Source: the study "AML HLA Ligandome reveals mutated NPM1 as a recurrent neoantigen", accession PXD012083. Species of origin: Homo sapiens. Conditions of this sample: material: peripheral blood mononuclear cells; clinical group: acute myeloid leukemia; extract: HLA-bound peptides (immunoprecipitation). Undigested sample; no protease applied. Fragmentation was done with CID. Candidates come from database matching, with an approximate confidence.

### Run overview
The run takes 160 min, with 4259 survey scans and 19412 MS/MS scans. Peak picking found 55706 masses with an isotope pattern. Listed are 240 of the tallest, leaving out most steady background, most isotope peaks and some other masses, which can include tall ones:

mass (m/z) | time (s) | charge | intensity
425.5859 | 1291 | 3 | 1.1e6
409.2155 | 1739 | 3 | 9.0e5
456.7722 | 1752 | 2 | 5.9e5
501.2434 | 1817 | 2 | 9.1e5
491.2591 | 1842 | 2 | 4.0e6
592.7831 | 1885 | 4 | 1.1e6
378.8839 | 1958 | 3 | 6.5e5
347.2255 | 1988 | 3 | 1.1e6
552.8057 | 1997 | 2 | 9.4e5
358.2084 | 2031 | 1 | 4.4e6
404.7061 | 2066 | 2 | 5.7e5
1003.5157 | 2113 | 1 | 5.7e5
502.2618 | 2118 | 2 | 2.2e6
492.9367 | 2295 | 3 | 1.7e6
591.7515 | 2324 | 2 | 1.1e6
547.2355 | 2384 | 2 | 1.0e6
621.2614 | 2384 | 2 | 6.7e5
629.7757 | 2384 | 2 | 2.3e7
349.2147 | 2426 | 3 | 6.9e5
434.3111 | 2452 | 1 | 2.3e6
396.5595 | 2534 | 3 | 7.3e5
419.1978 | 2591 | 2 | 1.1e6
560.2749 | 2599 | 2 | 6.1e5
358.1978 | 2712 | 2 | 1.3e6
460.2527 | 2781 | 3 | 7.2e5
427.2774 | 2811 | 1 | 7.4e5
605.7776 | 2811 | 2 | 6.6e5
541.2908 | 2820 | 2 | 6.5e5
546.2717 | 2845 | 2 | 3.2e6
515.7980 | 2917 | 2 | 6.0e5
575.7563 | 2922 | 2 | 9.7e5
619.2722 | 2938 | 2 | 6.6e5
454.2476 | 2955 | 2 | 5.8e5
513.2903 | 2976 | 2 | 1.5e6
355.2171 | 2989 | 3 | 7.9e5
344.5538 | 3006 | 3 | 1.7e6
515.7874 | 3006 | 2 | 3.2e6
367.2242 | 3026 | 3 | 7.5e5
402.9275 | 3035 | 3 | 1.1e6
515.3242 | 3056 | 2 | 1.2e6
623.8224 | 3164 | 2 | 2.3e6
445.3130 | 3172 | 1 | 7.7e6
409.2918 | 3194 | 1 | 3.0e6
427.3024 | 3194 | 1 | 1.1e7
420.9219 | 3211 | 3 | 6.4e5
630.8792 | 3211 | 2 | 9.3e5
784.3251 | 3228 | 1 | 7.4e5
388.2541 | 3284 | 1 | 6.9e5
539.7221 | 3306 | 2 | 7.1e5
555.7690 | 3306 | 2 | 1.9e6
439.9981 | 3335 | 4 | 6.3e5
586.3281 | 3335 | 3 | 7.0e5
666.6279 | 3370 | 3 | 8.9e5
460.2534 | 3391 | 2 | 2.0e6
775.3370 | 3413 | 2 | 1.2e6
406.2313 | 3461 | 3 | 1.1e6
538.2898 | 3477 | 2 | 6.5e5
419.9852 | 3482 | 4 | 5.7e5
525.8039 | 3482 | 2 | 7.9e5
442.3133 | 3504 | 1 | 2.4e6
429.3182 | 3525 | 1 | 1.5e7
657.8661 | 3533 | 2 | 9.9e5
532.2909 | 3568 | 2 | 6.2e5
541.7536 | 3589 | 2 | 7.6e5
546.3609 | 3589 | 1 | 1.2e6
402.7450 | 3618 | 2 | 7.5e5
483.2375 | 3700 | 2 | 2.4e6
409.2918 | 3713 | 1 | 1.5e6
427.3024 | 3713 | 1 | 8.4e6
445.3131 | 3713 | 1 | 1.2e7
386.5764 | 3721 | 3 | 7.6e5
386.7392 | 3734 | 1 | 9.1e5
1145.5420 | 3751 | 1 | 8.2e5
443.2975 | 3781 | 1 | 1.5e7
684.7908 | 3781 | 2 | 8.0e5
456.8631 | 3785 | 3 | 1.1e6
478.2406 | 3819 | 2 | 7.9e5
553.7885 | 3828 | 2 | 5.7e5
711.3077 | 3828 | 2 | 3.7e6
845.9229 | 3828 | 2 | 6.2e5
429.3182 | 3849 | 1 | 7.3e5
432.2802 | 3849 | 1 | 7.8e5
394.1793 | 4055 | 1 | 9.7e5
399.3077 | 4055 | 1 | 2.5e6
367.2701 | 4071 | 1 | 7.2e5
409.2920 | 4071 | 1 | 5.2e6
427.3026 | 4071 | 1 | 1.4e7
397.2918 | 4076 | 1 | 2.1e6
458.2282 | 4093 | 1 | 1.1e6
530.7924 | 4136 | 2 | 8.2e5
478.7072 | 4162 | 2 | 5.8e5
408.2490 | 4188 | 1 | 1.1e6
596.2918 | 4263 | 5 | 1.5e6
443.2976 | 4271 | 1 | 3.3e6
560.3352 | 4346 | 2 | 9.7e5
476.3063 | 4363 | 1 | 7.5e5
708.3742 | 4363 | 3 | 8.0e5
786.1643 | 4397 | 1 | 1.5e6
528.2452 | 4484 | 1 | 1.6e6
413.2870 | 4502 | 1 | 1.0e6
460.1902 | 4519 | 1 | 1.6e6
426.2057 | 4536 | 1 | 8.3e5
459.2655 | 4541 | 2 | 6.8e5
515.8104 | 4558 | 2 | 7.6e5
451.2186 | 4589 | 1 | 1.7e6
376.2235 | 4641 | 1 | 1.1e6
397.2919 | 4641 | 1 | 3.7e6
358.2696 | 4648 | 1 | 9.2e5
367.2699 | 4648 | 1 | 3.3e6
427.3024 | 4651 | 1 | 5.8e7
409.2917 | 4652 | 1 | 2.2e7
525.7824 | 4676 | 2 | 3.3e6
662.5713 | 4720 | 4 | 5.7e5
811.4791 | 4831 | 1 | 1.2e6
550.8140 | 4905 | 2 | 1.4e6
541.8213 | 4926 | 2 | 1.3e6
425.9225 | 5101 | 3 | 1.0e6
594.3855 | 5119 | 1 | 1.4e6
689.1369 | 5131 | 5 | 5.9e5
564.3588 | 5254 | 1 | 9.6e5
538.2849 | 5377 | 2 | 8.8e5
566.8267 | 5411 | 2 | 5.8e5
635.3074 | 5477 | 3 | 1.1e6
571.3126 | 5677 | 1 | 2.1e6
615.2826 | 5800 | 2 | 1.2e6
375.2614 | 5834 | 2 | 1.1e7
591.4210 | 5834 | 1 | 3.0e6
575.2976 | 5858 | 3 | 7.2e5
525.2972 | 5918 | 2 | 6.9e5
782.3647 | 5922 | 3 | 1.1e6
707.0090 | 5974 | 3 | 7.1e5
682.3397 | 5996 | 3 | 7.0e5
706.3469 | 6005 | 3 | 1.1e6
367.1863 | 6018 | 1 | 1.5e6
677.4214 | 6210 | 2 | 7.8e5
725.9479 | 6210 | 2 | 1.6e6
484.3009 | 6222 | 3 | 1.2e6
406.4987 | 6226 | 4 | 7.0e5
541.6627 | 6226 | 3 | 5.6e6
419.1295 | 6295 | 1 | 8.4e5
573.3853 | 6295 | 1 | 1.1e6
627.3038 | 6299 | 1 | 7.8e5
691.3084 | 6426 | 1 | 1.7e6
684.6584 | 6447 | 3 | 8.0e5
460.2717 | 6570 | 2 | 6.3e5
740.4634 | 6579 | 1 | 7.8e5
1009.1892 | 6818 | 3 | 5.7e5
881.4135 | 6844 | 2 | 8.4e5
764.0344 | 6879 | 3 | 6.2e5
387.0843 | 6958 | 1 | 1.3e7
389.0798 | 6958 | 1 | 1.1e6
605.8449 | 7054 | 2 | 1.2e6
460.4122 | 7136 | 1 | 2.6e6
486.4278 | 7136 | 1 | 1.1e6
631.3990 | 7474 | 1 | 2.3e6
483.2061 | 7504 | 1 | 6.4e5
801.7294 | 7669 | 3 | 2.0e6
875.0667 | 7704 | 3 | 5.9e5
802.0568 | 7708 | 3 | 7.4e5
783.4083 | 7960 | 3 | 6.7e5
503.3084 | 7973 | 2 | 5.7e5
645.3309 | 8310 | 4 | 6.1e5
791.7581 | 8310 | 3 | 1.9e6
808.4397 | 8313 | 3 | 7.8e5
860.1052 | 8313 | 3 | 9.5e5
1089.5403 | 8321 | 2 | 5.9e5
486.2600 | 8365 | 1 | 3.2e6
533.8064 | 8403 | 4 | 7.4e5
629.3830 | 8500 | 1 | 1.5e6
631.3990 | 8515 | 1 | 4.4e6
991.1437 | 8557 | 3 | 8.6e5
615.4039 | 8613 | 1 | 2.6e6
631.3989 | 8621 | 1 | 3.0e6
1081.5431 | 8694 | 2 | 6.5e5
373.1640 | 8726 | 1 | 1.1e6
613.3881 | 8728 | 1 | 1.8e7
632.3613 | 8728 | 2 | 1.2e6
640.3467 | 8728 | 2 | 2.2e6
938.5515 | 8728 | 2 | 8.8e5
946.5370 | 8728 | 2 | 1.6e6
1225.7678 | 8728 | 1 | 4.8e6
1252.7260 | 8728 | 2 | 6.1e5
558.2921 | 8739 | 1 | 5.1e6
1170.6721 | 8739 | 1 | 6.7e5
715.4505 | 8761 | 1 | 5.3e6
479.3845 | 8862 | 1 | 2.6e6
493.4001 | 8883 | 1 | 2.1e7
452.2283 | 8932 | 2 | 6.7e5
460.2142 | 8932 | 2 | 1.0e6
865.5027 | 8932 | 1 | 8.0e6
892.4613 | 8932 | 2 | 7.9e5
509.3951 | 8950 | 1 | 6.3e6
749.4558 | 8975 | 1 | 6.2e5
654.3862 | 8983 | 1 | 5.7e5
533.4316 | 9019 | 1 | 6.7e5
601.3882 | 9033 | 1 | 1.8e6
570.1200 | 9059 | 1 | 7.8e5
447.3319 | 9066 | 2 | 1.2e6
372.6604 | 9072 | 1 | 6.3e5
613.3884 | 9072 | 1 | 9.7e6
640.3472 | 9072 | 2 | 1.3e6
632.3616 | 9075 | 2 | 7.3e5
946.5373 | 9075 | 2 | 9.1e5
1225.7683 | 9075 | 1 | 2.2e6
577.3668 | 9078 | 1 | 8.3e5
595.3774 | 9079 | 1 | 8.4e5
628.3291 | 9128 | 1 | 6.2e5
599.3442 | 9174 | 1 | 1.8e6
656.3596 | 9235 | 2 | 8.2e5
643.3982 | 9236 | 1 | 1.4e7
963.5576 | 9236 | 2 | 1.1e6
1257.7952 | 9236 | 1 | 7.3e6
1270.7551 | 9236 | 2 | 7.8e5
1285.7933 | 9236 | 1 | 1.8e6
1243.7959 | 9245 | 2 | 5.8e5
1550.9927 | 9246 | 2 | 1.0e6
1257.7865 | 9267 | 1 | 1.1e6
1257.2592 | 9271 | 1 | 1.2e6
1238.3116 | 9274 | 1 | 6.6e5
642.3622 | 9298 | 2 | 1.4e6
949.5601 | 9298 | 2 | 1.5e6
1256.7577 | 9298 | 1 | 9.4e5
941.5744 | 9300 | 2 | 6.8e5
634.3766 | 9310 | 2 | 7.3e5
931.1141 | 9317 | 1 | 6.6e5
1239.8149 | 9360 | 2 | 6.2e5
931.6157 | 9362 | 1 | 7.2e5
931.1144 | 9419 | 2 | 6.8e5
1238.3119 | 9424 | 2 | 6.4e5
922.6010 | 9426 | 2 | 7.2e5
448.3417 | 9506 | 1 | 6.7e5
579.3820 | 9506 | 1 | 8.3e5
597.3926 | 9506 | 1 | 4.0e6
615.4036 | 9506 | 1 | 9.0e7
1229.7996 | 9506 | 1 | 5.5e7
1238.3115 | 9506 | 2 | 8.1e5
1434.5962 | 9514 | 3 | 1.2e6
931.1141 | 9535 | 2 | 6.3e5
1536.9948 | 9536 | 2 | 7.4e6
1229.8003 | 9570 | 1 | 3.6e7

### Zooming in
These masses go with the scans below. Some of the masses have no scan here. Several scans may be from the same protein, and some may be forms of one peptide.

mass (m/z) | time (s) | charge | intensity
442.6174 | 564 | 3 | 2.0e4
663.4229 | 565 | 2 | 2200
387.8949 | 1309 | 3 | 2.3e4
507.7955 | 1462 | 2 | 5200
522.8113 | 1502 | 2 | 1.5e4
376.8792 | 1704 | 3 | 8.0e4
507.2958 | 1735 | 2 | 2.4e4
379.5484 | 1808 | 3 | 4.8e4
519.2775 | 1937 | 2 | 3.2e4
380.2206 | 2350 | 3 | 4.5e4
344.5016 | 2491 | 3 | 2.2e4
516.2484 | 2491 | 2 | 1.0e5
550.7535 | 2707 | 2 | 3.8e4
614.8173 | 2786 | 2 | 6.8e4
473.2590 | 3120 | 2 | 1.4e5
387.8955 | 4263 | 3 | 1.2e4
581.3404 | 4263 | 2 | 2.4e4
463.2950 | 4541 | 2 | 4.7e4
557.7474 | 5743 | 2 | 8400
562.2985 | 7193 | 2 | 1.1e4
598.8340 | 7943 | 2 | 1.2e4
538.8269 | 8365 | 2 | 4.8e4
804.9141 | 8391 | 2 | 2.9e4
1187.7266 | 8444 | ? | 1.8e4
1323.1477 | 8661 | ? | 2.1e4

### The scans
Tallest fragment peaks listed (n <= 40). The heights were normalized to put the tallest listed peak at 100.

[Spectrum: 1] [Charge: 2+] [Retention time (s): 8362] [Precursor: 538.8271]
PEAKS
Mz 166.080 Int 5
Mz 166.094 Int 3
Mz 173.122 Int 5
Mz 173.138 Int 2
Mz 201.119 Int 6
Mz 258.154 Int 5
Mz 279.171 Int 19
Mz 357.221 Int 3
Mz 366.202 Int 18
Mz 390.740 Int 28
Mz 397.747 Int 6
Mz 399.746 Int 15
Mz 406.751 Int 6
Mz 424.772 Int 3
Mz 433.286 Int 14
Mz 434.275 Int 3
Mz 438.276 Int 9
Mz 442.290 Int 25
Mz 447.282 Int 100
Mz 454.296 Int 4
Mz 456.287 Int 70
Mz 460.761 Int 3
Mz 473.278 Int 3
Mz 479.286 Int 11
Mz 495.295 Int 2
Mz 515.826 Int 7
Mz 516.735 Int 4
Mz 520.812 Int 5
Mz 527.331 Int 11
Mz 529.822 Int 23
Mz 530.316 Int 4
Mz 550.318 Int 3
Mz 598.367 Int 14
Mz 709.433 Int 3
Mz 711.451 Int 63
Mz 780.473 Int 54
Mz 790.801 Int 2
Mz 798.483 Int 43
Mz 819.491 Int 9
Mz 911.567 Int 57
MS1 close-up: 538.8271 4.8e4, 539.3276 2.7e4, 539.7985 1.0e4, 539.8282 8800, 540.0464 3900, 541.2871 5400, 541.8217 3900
First choice: TRVGLALSLF
Probability correct: 0.99
Source protein: Adhesion G protein-coupled receptor E5 (ADGRE5, P48960)
Fragment annotation: [(447.28, "b(9)-18^2"), (456.29, "b(9)^2"), (711.45, "b(7)"), (911.57, "b(9)"), (780.47, "b(8)-18"), (798.48, "b(8)"), (390.74, "b(8)-18^2"), (529.82, "prec-18^2"), (279.17, "y(2)"), (366.20, "y(3)"), (399.75, "b(8)^2"), (598.37, "b(6)"), (527.33, "b(5)"), (479.29, "y(4)"), (819.49, "y(8)"), (258.15, "b(2)"), (530.32, "prec-17^2"), (550.32, "y(5)"), (357.22, "b(3)")]

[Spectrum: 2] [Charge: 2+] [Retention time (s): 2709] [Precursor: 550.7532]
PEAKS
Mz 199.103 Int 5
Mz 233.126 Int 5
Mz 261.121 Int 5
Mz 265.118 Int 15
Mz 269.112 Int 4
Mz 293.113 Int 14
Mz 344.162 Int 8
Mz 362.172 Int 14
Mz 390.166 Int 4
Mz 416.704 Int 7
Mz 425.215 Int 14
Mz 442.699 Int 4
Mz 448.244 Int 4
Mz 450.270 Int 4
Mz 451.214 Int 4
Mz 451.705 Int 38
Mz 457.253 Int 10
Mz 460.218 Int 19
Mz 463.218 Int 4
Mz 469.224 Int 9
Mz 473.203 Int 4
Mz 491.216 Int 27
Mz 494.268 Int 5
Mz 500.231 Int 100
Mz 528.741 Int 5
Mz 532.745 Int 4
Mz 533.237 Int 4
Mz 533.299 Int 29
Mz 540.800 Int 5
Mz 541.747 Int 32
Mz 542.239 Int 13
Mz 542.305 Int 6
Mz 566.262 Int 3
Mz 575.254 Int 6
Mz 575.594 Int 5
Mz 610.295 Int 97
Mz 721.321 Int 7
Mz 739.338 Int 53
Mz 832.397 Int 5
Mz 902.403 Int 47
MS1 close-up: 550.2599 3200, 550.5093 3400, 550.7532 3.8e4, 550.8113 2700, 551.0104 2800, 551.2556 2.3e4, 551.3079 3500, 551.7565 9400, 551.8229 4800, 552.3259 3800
First choice: TPYEGQRSY
Probability correct: 0.99
Source protein: Regulator of nonsense transcripts 1 (UPF1, Q92900)
Fragment annotation: [(500.23, "y(8)^2"), (610.30, "y(5)"), (739.34, "y(6)"), (902.40, "y(7)"), (451.71, "y(7)^2"), (541.75, "prec-18^2"), (491.22, "b(4)"), (460.22, "b(8)^2"), (265.12, "int(YE-28)"), (362.17, "b(3)"), (293.11, "int(YE)"), (425.22, "y(3)"), (542.24, "prec-17^2"), (344.16, "b(3)-18"), (721.32, "y(6)-18"), (416.70, "b(7)^2"), (832.40, "b(7)"), (473.20, "b(4)-18"), (442.70, "y(7)-18^2"), (269.11, "y(2)"), (390.17, "int(PYE)"), (463.22, "a(4)"), (451.21, "b(8)-18^2")]

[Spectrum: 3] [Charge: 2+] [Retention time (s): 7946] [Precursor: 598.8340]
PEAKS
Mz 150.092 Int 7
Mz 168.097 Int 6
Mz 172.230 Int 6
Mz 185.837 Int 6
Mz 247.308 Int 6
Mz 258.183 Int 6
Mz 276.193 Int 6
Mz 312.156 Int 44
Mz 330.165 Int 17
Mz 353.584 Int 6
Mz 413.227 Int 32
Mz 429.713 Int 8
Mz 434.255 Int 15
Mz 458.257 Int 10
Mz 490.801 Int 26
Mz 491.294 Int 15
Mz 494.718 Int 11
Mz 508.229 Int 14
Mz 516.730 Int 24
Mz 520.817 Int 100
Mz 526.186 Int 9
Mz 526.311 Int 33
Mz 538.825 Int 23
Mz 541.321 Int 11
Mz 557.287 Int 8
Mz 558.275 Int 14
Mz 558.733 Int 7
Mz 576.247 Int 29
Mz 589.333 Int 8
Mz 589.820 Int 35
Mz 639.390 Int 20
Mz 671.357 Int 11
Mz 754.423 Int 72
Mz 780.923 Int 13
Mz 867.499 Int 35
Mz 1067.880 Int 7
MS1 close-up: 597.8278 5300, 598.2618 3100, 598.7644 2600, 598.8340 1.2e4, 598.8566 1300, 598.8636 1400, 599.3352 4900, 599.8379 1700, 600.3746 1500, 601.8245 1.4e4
First choice: DTIIDIITHR
Probability correct: 0.99
Source protein: Annexin A6 (ANXA6, P08133)
Fragment annotation: [(754.42, "y(6)"), (312.16, "b(3)-18"), (867.50, "y(7)"), (589.82, "prec-18^2"), (526.31, "y(4)"), (413.23, "y(3)"), (490.80, "y(8)^2"), (639.39, "y(5)"), (330.17, "b(3)"), (434.26, "y(7)^2"), (558.28, "b(5)"), (541.32, "y(9)^2"), (671.36, "b(6)")]

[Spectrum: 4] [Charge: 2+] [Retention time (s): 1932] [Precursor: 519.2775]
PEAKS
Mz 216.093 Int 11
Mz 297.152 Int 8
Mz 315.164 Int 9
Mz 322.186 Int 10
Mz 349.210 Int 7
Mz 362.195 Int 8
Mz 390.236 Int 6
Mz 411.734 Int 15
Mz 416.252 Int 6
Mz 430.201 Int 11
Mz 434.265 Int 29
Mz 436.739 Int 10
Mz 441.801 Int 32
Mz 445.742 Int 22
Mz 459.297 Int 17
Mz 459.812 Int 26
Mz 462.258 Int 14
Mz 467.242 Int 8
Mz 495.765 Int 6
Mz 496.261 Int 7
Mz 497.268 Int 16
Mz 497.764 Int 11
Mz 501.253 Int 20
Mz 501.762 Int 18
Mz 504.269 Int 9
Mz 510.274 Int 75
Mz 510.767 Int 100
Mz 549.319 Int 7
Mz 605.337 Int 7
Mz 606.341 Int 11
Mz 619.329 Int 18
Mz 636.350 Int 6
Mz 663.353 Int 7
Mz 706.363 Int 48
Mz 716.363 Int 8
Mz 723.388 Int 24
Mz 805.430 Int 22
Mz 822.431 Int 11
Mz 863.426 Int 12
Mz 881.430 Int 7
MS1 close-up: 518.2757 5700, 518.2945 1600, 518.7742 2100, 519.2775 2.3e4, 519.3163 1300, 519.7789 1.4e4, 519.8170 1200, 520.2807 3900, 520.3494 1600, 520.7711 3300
First choice: NTVSSARFR
Probability correct: 0.99
Source protein: Actin-related protein 2/3 complex subunit 5 (ARPC5, O15511)
Fragment annotation: [(510.77, "prec-17^2"), (510.27, "prec-18^2"), (706.36, "y(6)-17"), (723.39, "y(6)"), (805.43, "y(7)-17"), (619.33, "y(5)-17"), (411.73, "y(7)^2"), (462.26, "y(8)^2"), (863.43, "b(8)"), (216.09, "b(2)"), (322.19, "y(2)"), (315.16, "b(3)"), (716.36, "b(7)"), (362.20, "y(6)^2"), (297.15, "b(3)-18"), (549.32, "y(4)"), (636.35, "y(5)")]

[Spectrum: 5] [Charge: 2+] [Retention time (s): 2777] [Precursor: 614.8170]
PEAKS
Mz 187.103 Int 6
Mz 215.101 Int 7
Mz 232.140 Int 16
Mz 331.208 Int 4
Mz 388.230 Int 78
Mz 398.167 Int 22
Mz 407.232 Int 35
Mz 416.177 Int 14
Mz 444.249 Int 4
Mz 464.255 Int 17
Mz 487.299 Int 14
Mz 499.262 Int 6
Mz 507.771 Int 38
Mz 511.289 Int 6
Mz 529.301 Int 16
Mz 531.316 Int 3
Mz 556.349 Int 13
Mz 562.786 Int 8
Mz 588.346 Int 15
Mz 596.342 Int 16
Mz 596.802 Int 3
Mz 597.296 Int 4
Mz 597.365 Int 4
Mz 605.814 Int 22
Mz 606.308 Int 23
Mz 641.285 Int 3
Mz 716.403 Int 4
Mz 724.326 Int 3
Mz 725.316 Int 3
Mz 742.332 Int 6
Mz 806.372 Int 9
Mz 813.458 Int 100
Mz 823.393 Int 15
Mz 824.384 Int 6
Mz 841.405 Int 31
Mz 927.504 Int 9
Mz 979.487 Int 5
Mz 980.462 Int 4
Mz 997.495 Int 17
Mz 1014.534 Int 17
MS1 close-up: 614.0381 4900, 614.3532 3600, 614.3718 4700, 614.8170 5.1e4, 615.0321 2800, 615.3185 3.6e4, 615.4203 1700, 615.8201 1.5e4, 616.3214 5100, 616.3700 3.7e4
First choice: DVSNPQTVGVGR
Probability correct: 0.99
Source protein: Sorting nexin-3 (SNX3, O60493)
Fragment annotation: [(813.46, "y(8)"), (388.23, "y(4)"), (507.77, "y(10)^2"), (407.23, "y(8)^2"), (841.41, "b(8)"), (606.31, "prec-17^2"), (605.81, "prec-18^2"), (398.17, "b(4)-18"), (464.26, "y(9)^2"), (1014.53, "y(10)"), (997.50, "b(10)"), (232.14, "y(2)"), (823.39, "b(8)-18"), (588.35, "y(6)"), (487.30, "y(5)"), (416.18, "b(4)"), (927.50, "y(9)"), (215.10, "b(2)"), (824.38, "b(8)-17"), (499.26, "y(10)-17^2"), (742.33, "b(7)"), (979.49, "b(10)-18"), (716.40, "y(7)"), (331.21, "y(3)"), (980.46, "b(10)-17"), (725.32, "b(7)-17"), (641.29, "b(6)"), (724.33, "b(7)-18")]

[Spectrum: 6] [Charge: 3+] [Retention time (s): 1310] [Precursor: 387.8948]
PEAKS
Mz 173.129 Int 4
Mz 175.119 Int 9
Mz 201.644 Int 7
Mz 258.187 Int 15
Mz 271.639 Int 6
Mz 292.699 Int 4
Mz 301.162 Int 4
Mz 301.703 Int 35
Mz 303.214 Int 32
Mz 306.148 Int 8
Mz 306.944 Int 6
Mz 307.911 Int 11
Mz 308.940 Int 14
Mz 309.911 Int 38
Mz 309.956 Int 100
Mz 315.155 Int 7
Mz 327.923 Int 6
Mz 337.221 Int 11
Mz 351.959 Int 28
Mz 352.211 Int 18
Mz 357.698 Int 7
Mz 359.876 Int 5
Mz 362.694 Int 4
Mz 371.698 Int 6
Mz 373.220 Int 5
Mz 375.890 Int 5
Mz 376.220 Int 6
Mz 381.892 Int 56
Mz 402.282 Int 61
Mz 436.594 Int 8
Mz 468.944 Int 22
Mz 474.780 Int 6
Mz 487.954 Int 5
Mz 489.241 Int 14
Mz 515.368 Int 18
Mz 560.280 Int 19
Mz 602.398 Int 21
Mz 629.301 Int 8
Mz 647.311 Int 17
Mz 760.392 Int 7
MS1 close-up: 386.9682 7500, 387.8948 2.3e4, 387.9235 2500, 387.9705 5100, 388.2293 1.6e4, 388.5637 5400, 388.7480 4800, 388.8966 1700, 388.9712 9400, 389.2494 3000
First choice: GRSSTASLVKR
Probability correct: 0.99
Source protein: WD repeat-containing protein 46 (WDR46, O15213)
Fragment annotation: [(402.28, "y(3)"), (381.89, "prec-18^3"), (301.70, "y(5)^2"), (303.21, "y(2)"), (602.40, "y(5)"), (560.28, "b(6)"), (515.37, "y(4)"), (647.31, "b(7)"), (258.19, "y(4)^2"), (489.24, "b(5)"), (337.22, "y(6)^2"), (175.12, "y(1)"), (629.30, "b(7)-18"), (315.16, "b(7)-18^2"), (201.64, "y(3)^2"), (760.39, "b(8)"), (371.70, "b(8)-18^2"), (271.64, "b(6)-18^2"), (474.78, "y(9)^2"), (301.16, "b(3)"), (292.70, "y(5)-18^2")]

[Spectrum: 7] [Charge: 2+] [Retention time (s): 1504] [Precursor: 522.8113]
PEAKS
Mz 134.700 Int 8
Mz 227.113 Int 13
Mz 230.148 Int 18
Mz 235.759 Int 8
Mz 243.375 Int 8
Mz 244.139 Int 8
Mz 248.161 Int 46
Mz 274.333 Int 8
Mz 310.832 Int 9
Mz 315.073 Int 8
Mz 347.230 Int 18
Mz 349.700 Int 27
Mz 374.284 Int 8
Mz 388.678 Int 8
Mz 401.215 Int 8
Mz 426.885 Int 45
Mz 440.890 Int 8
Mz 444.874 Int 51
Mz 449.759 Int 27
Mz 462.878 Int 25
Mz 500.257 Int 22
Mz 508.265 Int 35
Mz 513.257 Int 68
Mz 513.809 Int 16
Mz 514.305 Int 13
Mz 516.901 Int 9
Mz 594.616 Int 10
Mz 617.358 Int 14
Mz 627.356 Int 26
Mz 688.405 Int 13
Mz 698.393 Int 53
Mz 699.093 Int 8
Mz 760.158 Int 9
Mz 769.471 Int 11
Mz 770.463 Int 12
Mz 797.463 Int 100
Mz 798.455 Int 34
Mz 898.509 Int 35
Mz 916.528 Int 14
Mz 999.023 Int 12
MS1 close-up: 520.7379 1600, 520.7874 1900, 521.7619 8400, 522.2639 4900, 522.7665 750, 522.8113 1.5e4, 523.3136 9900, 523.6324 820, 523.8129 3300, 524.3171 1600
First choice: SRIAAQAVTK
Probability correct: 0.99
Source protein: GTPase IMAP family member 7 (GIMAP7, Q8NHV1)
Fragment annotation: [(797.46, "b(8)"), (698.39, "b(7)"), (248.16, "y(2)"), (898.51, "b(9)"), (449.76, "b(9)^2"), (349.70, "b(7)^2"), (627.36, "b(6)"), (347.23, "y(3)"), (230.15, "y(2)-18"), (513.81, "prec-18^2"), (617.36, "y(6)"), (514.31, "prec-17^2"), (688.41, "y(7)"), (227.11, "b(2)-17"), (769.47, "a(8)"), (244.14, "b(2)")]

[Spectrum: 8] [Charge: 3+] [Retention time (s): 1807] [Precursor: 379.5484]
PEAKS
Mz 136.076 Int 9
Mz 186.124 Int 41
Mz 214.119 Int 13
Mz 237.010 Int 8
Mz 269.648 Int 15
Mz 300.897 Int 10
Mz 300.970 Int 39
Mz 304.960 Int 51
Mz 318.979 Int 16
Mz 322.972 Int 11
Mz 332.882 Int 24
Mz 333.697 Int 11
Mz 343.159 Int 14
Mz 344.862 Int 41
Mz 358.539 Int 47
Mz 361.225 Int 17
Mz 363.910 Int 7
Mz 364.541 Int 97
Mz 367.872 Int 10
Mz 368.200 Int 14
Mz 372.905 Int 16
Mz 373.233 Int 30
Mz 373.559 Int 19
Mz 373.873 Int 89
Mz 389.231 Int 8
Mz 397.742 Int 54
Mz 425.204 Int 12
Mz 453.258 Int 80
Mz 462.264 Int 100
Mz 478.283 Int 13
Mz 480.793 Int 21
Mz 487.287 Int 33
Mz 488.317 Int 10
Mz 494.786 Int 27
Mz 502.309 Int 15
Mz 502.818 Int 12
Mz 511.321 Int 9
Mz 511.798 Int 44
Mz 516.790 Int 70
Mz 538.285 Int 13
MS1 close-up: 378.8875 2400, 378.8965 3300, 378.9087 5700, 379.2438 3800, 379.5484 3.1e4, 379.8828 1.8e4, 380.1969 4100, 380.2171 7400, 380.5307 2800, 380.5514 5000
First choice: NVEKKIDKY
Probability correct: 0.99
Source protein: Large ribosomal subunit protein uL13 (RPL13A, P40429)
Fragment annotation: [(462.26, "y(7)^2"), (373.87, "prec-17^3"), (453.26, "y(7)-18^2"), (397.74, "y(6)^2"), (511.80, "y(8)^2"), (186.12, "a(2)"), (269.65, "y(4)^2"), (343.16, "b(3)"), (538.29, "y(4)"), (214.12, "b(2)"), (478.28, "b(8)^2"), (425.20, "y(3)"), (333.70, "y(5)^2"), (136.08, "Imm-Y"), (389.23, "y(6)-17^2")]

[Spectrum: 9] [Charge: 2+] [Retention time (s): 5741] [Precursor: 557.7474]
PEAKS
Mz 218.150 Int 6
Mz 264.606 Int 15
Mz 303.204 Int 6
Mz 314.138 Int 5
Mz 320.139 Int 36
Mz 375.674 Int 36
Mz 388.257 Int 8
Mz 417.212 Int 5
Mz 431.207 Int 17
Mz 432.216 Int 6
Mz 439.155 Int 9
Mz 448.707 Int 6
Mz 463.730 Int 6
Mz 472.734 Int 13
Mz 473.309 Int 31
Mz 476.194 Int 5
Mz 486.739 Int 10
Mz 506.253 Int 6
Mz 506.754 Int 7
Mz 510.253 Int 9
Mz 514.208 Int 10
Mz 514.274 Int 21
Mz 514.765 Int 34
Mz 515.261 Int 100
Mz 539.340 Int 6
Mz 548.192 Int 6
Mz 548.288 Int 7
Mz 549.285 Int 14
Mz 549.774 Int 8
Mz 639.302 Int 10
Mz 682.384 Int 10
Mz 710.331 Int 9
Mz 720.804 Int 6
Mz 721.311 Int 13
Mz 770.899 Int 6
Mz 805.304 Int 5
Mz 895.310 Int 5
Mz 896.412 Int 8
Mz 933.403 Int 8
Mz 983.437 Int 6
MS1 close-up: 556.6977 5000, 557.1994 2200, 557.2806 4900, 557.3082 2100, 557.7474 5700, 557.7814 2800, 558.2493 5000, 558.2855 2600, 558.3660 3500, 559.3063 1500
First choice: MSWAEAEKY
Probability correct: 0.90
Source protein: C-type lectin domain family 10 member A (CLEC10A, Q8IUN9)
Fragment annotation: [(639.30, "y(5)"), (710.33, "y(6)"), (510.25, "y(4)"), (933.40, "b(8)"), (896.41, "y(7)"), (983.44, "y(8)"), (448.71, "y(7)^2"), (476.19, "b(4)"), (805.30, "b(7)")]

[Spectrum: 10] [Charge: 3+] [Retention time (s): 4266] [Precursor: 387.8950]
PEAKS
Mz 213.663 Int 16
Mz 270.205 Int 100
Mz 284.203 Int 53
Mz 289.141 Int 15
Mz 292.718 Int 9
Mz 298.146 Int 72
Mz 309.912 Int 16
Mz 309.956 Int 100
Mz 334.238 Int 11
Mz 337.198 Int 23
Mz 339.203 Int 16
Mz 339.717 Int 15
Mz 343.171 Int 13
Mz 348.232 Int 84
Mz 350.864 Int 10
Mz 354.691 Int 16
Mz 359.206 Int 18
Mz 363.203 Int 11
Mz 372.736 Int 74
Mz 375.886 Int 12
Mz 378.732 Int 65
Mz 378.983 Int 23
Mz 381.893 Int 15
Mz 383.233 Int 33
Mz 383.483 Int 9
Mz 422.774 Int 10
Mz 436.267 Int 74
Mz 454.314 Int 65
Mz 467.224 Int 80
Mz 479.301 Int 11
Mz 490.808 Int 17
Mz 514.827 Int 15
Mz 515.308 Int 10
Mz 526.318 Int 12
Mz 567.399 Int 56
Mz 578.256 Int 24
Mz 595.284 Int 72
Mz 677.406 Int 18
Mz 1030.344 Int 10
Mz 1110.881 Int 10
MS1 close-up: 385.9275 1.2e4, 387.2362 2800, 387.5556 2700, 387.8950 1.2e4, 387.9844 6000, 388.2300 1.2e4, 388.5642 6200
First choice: ARILIQERY
Probability correct: 0.95
Source protein: Splicing factor 3A subunit 1 (SF3A1, Q15459)
Fragment annotation: [(348.23, "b(6)^2"), (467.22, "y(3)"), (298.15, "y(4)^2"), (595.28, "y(4)"), (454.31, "b(4)"), (567.40, "b(5)"), (284.20, "b(5)^2"), (578.26, "y(4)-17"), (490.81, "b(8)^2"), (354.69, "y(5)^2"), (381.89, "prec-18^3"), (339.72, "b(6)-17^2"), (289.14, "y(4)-18^2")]

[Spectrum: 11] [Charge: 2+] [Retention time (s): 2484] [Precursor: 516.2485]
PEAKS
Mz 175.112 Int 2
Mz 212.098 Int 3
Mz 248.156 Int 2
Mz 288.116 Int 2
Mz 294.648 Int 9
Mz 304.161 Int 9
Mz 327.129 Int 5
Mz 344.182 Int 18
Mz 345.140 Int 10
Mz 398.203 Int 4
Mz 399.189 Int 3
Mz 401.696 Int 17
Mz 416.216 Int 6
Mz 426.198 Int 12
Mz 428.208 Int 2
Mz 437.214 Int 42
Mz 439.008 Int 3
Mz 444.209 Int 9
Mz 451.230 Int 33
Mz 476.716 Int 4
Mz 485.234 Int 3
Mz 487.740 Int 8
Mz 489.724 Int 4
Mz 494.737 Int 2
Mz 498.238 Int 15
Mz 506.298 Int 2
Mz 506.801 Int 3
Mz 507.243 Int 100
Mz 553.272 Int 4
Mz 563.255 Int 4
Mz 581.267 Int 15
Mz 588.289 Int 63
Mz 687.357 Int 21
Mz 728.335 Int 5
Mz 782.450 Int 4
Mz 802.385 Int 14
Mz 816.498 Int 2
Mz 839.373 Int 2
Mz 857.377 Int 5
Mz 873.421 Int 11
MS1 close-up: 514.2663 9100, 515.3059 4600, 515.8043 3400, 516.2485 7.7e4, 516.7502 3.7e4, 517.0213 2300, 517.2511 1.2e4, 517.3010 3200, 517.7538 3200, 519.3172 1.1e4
First choice: GTADVHFER
Probability correct: 0.99
Source protein: THO complex subunit 4 (ALYREF, Q86V81)
Fragment annotation: [(507.24, "prec-18^2"), (588.29, "y(4)"), (437.21, "y(7)^2"), (451.23, "y(3)"), (687.36, "y(5)"), (344.18, "y(5)^2"), (401.70, "y(6)^2"), (581.27, "b(6)"), (802.39, "y(6)"), (426.20, "b(5)-18"), (873.42, "y(7)"), (345.14, "b(4)"), (294.65, "y(4)^2"), (304.16, "y(2)"), (444.21, "b(5)"), (487.74, "y(8)^2"), (416.22, "a(5)"), (728.34, "b(7)"), (327.13, "b(4)-18"), (857.38, "b(8)"), (553.27, "a(6)"), (563.26, "b(6)-18"), (839.37, "b(8)-18"), (428.21, "y(7)-18^2")]

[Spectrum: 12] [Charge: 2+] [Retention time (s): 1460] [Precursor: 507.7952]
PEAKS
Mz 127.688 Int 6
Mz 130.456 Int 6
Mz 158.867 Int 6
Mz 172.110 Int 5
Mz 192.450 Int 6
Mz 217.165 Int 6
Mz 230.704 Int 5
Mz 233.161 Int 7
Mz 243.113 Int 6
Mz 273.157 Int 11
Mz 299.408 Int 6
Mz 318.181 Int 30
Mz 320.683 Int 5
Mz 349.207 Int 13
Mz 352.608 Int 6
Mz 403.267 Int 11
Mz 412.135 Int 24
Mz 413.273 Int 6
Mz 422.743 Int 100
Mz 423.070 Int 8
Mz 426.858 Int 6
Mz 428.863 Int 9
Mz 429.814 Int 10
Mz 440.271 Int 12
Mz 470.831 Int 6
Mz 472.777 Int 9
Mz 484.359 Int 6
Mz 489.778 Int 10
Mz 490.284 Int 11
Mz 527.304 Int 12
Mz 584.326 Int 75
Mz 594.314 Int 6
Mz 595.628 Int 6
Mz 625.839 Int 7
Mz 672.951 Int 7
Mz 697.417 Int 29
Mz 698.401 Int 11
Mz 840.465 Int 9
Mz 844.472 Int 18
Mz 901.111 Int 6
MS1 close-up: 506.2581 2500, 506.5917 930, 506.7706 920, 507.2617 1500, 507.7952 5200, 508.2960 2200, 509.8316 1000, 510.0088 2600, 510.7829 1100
First choice: AVFIGSHKR
Probability correct: 0.99
Source protein: CMRF35-like molecule 7 (CD300LB, A8K4G0)
Fragment annotation: [(422.74, "y(7)^2"), (584.33, "y(5)"), (318.18, "b(3)"), (697.42, "y(6)"), (844.47, "y(7)"), (349.21, "y(6)^2"), (440.27, "y(3)"), (527.30, "y(4)"), (840.47, "b(8)")]

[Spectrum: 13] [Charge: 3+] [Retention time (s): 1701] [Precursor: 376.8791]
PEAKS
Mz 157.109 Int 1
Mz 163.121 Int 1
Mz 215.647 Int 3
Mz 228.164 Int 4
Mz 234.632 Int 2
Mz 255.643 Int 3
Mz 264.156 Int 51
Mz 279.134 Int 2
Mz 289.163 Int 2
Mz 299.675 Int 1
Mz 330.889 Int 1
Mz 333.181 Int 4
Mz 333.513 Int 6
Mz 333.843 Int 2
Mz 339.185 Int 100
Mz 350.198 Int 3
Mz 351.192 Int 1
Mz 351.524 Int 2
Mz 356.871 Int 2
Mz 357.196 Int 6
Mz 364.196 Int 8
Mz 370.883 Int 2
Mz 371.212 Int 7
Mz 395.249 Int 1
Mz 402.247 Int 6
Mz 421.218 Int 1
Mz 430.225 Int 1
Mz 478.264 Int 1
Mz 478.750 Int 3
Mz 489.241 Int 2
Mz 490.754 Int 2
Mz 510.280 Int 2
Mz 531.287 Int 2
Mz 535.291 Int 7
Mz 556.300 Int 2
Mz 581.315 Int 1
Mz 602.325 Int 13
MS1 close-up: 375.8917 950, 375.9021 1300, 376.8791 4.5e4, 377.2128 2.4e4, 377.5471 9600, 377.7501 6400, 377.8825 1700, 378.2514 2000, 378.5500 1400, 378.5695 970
First choice: RRVDAENRL
Probability correct: 0.99
Source protein: Prelamin-A/C (LMNA, P02545)
Fragment annotation: [(264.16, "b(4)^2"), (602.33, "y(5)"), (364.20, "b(6)^2"), (402.25, "y(3)"), (255.64, "b(4)-17^2"), (510.28, "b(4)-17"), (490.75, "b(8)-17^2"), (531.29, "y(4)"), (421.22, "b(7)^2"), (395.25, "b(3)-17"), (299.68, "b(5)^2"), (157.11, "b(2)^2"), (581.32, "b(5)-17")]

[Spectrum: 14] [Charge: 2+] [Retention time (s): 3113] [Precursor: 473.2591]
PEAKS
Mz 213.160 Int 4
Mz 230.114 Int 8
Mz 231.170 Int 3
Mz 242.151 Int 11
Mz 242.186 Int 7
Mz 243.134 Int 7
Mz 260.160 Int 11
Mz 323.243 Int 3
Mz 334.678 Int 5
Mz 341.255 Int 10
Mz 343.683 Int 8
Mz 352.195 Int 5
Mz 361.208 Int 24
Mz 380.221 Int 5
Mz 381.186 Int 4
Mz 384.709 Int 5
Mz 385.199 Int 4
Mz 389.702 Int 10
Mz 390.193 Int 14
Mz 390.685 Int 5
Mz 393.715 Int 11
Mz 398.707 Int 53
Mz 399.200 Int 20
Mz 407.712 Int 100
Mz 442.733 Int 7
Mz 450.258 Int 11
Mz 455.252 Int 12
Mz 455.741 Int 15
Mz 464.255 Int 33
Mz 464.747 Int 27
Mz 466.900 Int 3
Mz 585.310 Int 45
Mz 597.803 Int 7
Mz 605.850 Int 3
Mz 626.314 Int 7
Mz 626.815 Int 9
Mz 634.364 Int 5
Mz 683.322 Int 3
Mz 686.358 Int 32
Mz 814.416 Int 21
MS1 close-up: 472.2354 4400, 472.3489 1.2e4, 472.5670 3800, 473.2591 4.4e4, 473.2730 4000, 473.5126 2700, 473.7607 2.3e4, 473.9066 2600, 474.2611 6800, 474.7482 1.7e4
First choice: GRNGSITQI
Probability correct: 0.95
Source protein: V-type proton ATPase subunit B, brain isoform (ATP6V1B2, P21281)
Fragment annotation: [(407.71, "b(8)^2"), (398.71, "b(8)-18^2"), (585.31, "b(6)"), (464.26, "prec-18^2"), (686.36, "b(7)"), (464.75, "prec-17^2"), (361.21, "y(3)"), (814.42, "b(8)"), (399.20, "b(8)-17^2"), (260.16, "y(2)"), (242.15, "y(2)-18"), (230.11, "int(TQ)"), (343.68, "b(7)^2"), (243.13, "y(2)-17"), (334.68, "b(7)-18^2"), (385.20, "b(4)")]

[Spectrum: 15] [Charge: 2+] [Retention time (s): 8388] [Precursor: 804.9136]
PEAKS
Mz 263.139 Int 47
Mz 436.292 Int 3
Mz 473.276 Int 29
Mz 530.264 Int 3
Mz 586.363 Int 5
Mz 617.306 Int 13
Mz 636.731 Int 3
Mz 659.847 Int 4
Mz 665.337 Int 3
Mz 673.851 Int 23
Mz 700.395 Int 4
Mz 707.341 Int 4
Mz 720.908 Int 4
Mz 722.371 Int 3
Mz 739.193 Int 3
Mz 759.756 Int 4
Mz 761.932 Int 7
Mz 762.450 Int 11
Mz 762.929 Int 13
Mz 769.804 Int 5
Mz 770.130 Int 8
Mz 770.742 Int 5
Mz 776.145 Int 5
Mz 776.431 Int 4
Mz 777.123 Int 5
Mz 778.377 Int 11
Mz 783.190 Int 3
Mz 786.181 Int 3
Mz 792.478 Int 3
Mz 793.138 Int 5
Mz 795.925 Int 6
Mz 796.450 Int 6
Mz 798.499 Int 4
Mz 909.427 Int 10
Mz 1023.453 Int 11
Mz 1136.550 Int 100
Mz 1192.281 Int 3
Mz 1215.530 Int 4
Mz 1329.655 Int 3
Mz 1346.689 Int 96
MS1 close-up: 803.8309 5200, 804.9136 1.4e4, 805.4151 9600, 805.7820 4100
First choice: SAGPSHVAAMNIPIPF
Probability correct: 0.99
Source protein: Regulator of nonsense transcripts 1 (UPF1, Q92900)
Fragment annotation: [(1136.55, "b(12)"), (1346.69, "b(14)"), (263.14, "y(2)"), (473.28, "y(4)"), (673.85, "b(14)^2"), (617.31, "b(13)^2"), (778.38, "b(9)"), (1023.45, "b(11)"), (909.43, "b(10)"), (586.36, "y(5)"), (707.34, "b(8)"), (700.40, "y(6)"), (1329.66, "b(14)-17"), (665.34, "b(14)-17^2"), (722.37, "b(15)^2")]

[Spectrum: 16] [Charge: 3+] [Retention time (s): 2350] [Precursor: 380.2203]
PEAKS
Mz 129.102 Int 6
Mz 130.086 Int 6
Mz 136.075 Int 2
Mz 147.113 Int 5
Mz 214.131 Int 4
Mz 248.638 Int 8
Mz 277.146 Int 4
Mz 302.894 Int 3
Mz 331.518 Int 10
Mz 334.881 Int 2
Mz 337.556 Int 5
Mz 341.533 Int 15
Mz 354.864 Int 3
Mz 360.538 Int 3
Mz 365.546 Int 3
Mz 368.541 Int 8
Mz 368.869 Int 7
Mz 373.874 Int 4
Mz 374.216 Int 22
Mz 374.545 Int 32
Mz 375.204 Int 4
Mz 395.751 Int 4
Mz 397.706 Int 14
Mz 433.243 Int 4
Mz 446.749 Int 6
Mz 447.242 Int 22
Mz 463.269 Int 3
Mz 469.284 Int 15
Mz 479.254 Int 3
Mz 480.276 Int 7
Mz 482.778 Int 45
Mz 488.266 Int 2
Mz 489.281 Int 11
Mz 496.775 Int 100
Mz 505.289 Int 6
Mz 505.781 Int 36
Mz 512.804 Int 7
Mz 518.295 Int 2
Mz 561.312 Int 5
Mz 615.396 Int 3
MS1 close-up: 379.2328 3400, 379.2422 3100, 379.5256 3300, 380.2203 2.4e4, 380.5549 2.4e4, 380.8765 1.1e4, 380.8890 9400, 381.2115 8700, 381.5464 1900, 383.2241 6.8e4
First choice: GRYFGGRVVK
Probability correct: 0.99
Source protein: Splicing factor 45 (RBM17, Q96I25)
Fragment annotation: [(496.78, "b(9)^2"), (374.55, "prec-17^3"), (374.22, "prec-18^3"), (447.24, "b(8)^2"), (397.71, "b(7)^2"), (129.10, "y(1)-18"), (130.09, "y(1)-17"), (147.11, "y(1)"), (214.13, "b(2)"), (463.27, "y(8)^2"), (615.40, "y(6)"), (136.08, "Imm-Y"), (488.27, "b(9)-17^2")]

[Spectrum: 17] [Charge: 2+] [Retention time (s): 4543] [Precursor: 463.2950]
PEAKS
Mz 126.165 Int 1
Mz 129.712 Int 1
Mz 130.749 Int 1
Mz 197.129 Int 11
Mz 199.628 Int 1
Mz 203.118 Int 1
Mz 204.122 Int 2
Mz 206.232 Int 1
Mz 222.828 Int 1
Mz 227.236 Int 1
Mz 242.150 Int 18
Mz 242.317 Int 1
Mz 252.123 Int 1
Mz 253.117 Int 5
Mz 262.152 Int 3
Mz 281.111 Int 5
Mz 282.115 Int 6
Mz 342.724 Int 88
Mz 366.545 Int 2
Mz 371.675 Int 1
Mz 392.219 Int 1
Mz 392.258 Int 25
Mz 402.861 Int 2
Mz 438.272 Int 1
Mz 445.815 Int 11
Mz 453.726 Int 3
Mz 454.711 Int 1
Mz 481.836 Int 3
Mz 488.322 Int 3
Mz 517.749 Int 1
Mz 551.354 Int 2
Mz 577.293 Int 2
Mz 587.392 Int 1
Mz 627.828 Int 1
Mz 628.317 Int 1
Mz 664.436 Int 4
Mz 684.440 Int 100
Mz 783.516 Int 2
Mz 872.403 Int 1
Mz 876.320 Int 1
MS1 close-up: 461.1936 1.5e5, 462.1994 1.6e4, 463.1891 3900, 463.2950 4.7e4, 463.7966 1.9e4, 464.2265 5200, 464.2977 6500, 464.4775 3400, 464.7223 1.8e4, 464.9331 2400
First choice: AAVPVIISR
Probability correct: 0.99
Source protein: Dr1-associated corepressor (DRAP1, Q14919)
Fragment annotation: [(684.44, "y(6)"), (342.72, "y(6)^2"), (392.26, "y(7)^2"), (242.15, "b(3)"), (197.13, "int(VP)"), (664.44, "b(7)"), (262.15, "y(2)"), (488.32, "y(4)"), (783.52, "y(7)"), (551.35, "b(6)"), (438.27, "b(5)"), (587.39, "y(5)")]

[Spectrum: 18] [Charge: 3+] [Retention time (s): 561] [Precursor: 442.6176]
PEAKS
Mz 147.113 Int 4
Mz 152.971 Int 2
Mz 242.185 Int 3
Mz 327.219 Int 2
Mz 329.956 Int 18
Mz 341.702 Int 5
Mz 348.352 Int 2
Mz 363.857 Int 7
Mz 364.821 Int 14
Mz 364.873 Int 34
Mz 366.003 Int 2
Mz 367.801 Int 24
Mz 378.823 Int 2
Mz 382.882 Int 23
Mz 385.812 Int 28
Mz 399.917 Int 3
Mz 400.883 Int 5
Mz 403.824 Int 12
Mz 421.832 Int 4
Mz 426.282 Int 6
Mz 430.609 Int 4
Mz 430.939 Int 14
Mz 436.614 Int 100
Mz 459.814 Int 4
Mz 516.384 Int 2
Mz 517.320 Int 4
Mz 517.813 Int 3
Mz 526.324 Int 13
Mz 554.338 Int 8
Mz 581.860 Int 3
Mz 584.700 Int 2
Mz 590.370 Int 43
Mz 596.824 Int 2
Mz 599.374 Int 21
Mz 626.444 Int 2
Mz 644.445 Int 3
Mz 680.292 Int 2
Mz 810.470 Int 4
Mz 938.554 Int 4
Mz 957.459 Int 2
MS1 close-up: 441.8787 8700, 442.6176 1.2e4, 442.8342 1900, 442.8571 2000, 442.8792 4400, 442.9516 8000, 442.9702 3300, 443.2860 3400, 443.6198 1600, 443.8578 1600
First choice: ARVVQQQKLKK
Probability correct: 0.99
Source protein: Leydig cell tumor 10 kDa protein homolog (C19orf53, Q9UNZ5)
Fragment annotation: [(436.61, "prec-18^3"), (590.37, "b(10)^2"), (526.32, "b(9)^2"), (554.34, "b(5)"), (426.28, "b(4)"), (341.70, "b(6)^2"), (810.47, "b(7)"), (938.55, "b(8)"), (517.32, "b(9)-18^2"), (147.11, "y(1)"), (581.86, "b(10)-17^2"), (517.81, "b(9)-17^2"), (644.45, "y(5)"), (242.19, "int(KL)"), (516.38, "y(4)"), (327.22, "b(3)")]

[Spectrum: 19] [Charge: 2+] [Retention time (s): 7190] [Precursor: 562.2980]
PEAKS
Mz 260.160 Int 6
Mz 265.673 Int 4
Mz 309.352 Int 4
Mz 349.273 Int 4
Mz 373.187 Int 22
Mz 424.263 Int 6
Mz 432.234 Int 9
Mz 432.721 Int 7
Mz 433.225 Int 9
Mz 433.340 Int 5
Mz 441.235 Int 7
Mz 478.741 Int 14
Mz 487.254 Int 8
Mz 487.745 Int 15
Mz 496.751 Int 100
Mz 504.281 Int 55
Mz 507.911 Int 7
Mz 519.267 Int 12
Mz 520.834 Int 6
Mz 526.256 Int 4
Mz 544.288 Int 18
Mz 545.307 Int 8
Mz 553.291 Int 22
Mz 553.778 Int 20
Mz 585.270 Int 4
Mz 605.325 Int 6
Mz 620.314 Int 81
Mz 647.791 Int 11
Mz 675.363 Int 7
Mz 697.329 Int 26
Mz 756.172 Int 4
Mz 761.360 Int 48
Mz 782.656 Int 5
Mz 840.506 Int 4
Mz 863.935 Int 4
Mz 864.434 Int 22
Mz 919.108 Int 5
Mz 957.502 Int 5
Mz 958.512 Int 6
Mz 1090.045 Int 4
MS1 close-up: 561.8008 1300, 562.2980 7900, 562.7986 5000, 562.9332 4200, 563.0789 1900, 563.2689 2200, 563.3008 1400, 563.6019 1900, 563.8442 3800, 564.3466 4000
First choice: RQFSTPFQL
Probability correct: 0.90
Source protein: Pogo transposable element with ZNF domain (POGZ, Q7Z3K3)
Fragment annotation: [(496.75, "b(8)^2"), (620.31, "b(5)"), (504.28, "y(4)"), (864.43, "b(7)"), (373.19, "int(PFQ)"), (553.29, "prec-18^2"), (553.78, "prec-17^2"), (487.75, "b(8)-18^2"), (519.27, "b(4)"), (432.23, "b(3)"), (487.25, "y(4)-17"), (432.72, "b(7)^2"), (605.33, "y(5)"), (260.16, "y(2)")]

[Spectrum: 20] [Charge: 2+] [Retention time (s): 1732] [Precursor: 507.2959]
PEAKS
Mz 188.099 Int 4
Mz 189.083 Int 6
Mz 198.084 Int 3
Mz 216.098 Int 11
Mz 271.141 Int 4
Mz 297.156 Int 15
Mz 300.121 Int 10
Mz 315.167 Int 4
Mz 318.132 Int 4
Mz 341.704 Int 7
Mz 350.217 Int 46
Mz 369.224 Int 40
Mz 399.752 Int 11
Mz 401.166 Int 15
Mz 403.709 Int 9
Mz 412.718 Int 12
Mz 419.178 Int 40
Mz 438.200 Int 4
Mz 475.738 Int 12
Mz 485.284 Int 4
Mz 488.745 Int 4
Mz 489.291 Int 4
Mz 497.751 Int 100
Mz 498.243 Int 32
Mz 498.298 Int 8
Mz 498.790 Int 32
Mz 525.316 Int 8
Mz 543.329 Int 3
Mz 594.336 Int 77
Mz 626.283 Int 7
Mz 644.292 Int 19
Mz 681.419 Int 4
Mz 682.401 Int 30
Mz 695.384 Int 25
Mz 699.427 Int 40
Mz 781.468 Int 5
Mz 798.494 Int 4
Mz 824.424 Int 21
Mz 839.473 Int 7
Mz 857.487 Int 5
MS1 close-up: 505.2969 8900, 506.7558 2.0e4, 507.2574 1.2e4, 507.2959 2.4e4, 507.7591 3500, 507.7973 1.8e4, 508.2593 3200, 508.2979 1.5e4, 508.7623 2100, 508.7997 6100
First choice: NTVPLASRR
Probability correct: 0.99
Source protein: Phosphatidylinositol-3,5-bisphosphate 3-phosphatase MTMR3 (MTMR3, Q13615)
Fragment annotation: [(350.22, "y(6)^2"), (699.43, "y(6)"), (682.40, "y(6)-17"), (297.16, "b(3)-18"), (399.75, "y(7)^2"), (216.10, "b(2)"), (525.32, "int(PLASR)"), (341.70, "y(6)-17^2"), (839.47, "b(8)"), (781.47, "y(7)-17"), (315.17, "b(3)"), (489.29, "y(4)"), (681.42, "y(6)-18"), (798.49, "y(7)")]
Looks chimeric with: TSETPQPPR [z=2] - b(3) 318.13, y(3) 369.22, b(4) 419.18, y(5) 594.34, b(6) 644.29, y(6) 695.38, y(7) 824.42

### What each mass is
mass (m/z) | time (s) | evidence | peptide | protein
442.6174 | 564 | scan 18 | ARVVQQQKLKK | C19orf53
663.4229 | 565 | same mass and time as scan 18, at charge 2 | ARVVQQQKLKK | C19orf53
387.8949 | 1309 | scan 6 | GRSSTASLVKR | WDR46
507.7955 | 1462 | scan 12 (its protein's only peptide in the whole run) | AVFIGSHKR | CD300LB (rests on one peptide)
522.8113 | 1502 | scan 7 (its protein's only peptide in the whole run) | SRIAAQAVTK | GIMAP7 (rests on one peptide)
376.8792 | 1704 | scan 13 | RRVDAENRL | LMNA
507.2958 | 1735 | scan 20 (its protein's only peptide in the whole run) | NTVPLASRR | MTMR3 (rests on one peptide)
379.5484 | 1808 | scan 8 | NVEKKIDKY | RPL13A
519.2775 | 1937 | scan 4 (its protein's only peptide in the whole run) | NTVSSARFR | ARPC5 (rests on one peptide)
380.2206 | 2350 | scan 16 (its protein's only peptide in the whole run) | GRYFGGRVVK | RBM17 (rests on one peptide)
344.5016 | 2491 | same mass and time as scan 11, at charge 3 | GTADVHFER | ALYREF
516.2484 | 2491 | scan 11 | GTADVHFER | ALYREF
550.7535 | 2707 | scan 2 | TPYEGQRSY | UPF1
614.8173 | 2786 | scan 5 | DVSNPQTVGVGR | SNX3
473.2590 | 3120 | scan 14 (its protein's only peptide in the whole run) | GRNGSITQI | ATP6V1B2 (rests on one peptide)
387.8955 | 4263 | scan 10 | ARILIQERY | SF3A1
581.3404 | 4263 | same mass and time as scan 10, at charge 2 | ARILIQERY | SF3A1
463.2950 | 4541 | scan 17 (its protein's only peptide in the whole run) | AAVPVIISR | DRAP1 (rests on one peptide)
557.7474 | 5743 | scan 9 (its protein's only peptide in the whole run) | MSWAEAEKY | CLEC10A (rests on one peptide)
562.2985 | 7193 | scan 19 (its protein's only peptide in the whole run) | RQFSTPFQL | POGZ (rests on one peptide)
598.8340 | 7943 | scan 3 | DTIIDIITHR | ANXA6
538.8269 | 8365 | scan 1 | TRVGLALSLF | ADGRE5
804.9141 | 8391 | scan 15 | SAGPSHVAAMNIPIPF | UPF1
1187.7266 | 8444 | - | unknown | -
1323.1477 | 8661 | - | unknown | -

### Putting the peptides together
- Scans 2 and 15: 2 peptides of Regulator of nonsense transcripts 1 (UPF1, Q92900). These scans cover residues 805-813 and 981-996 of its 1129 residues.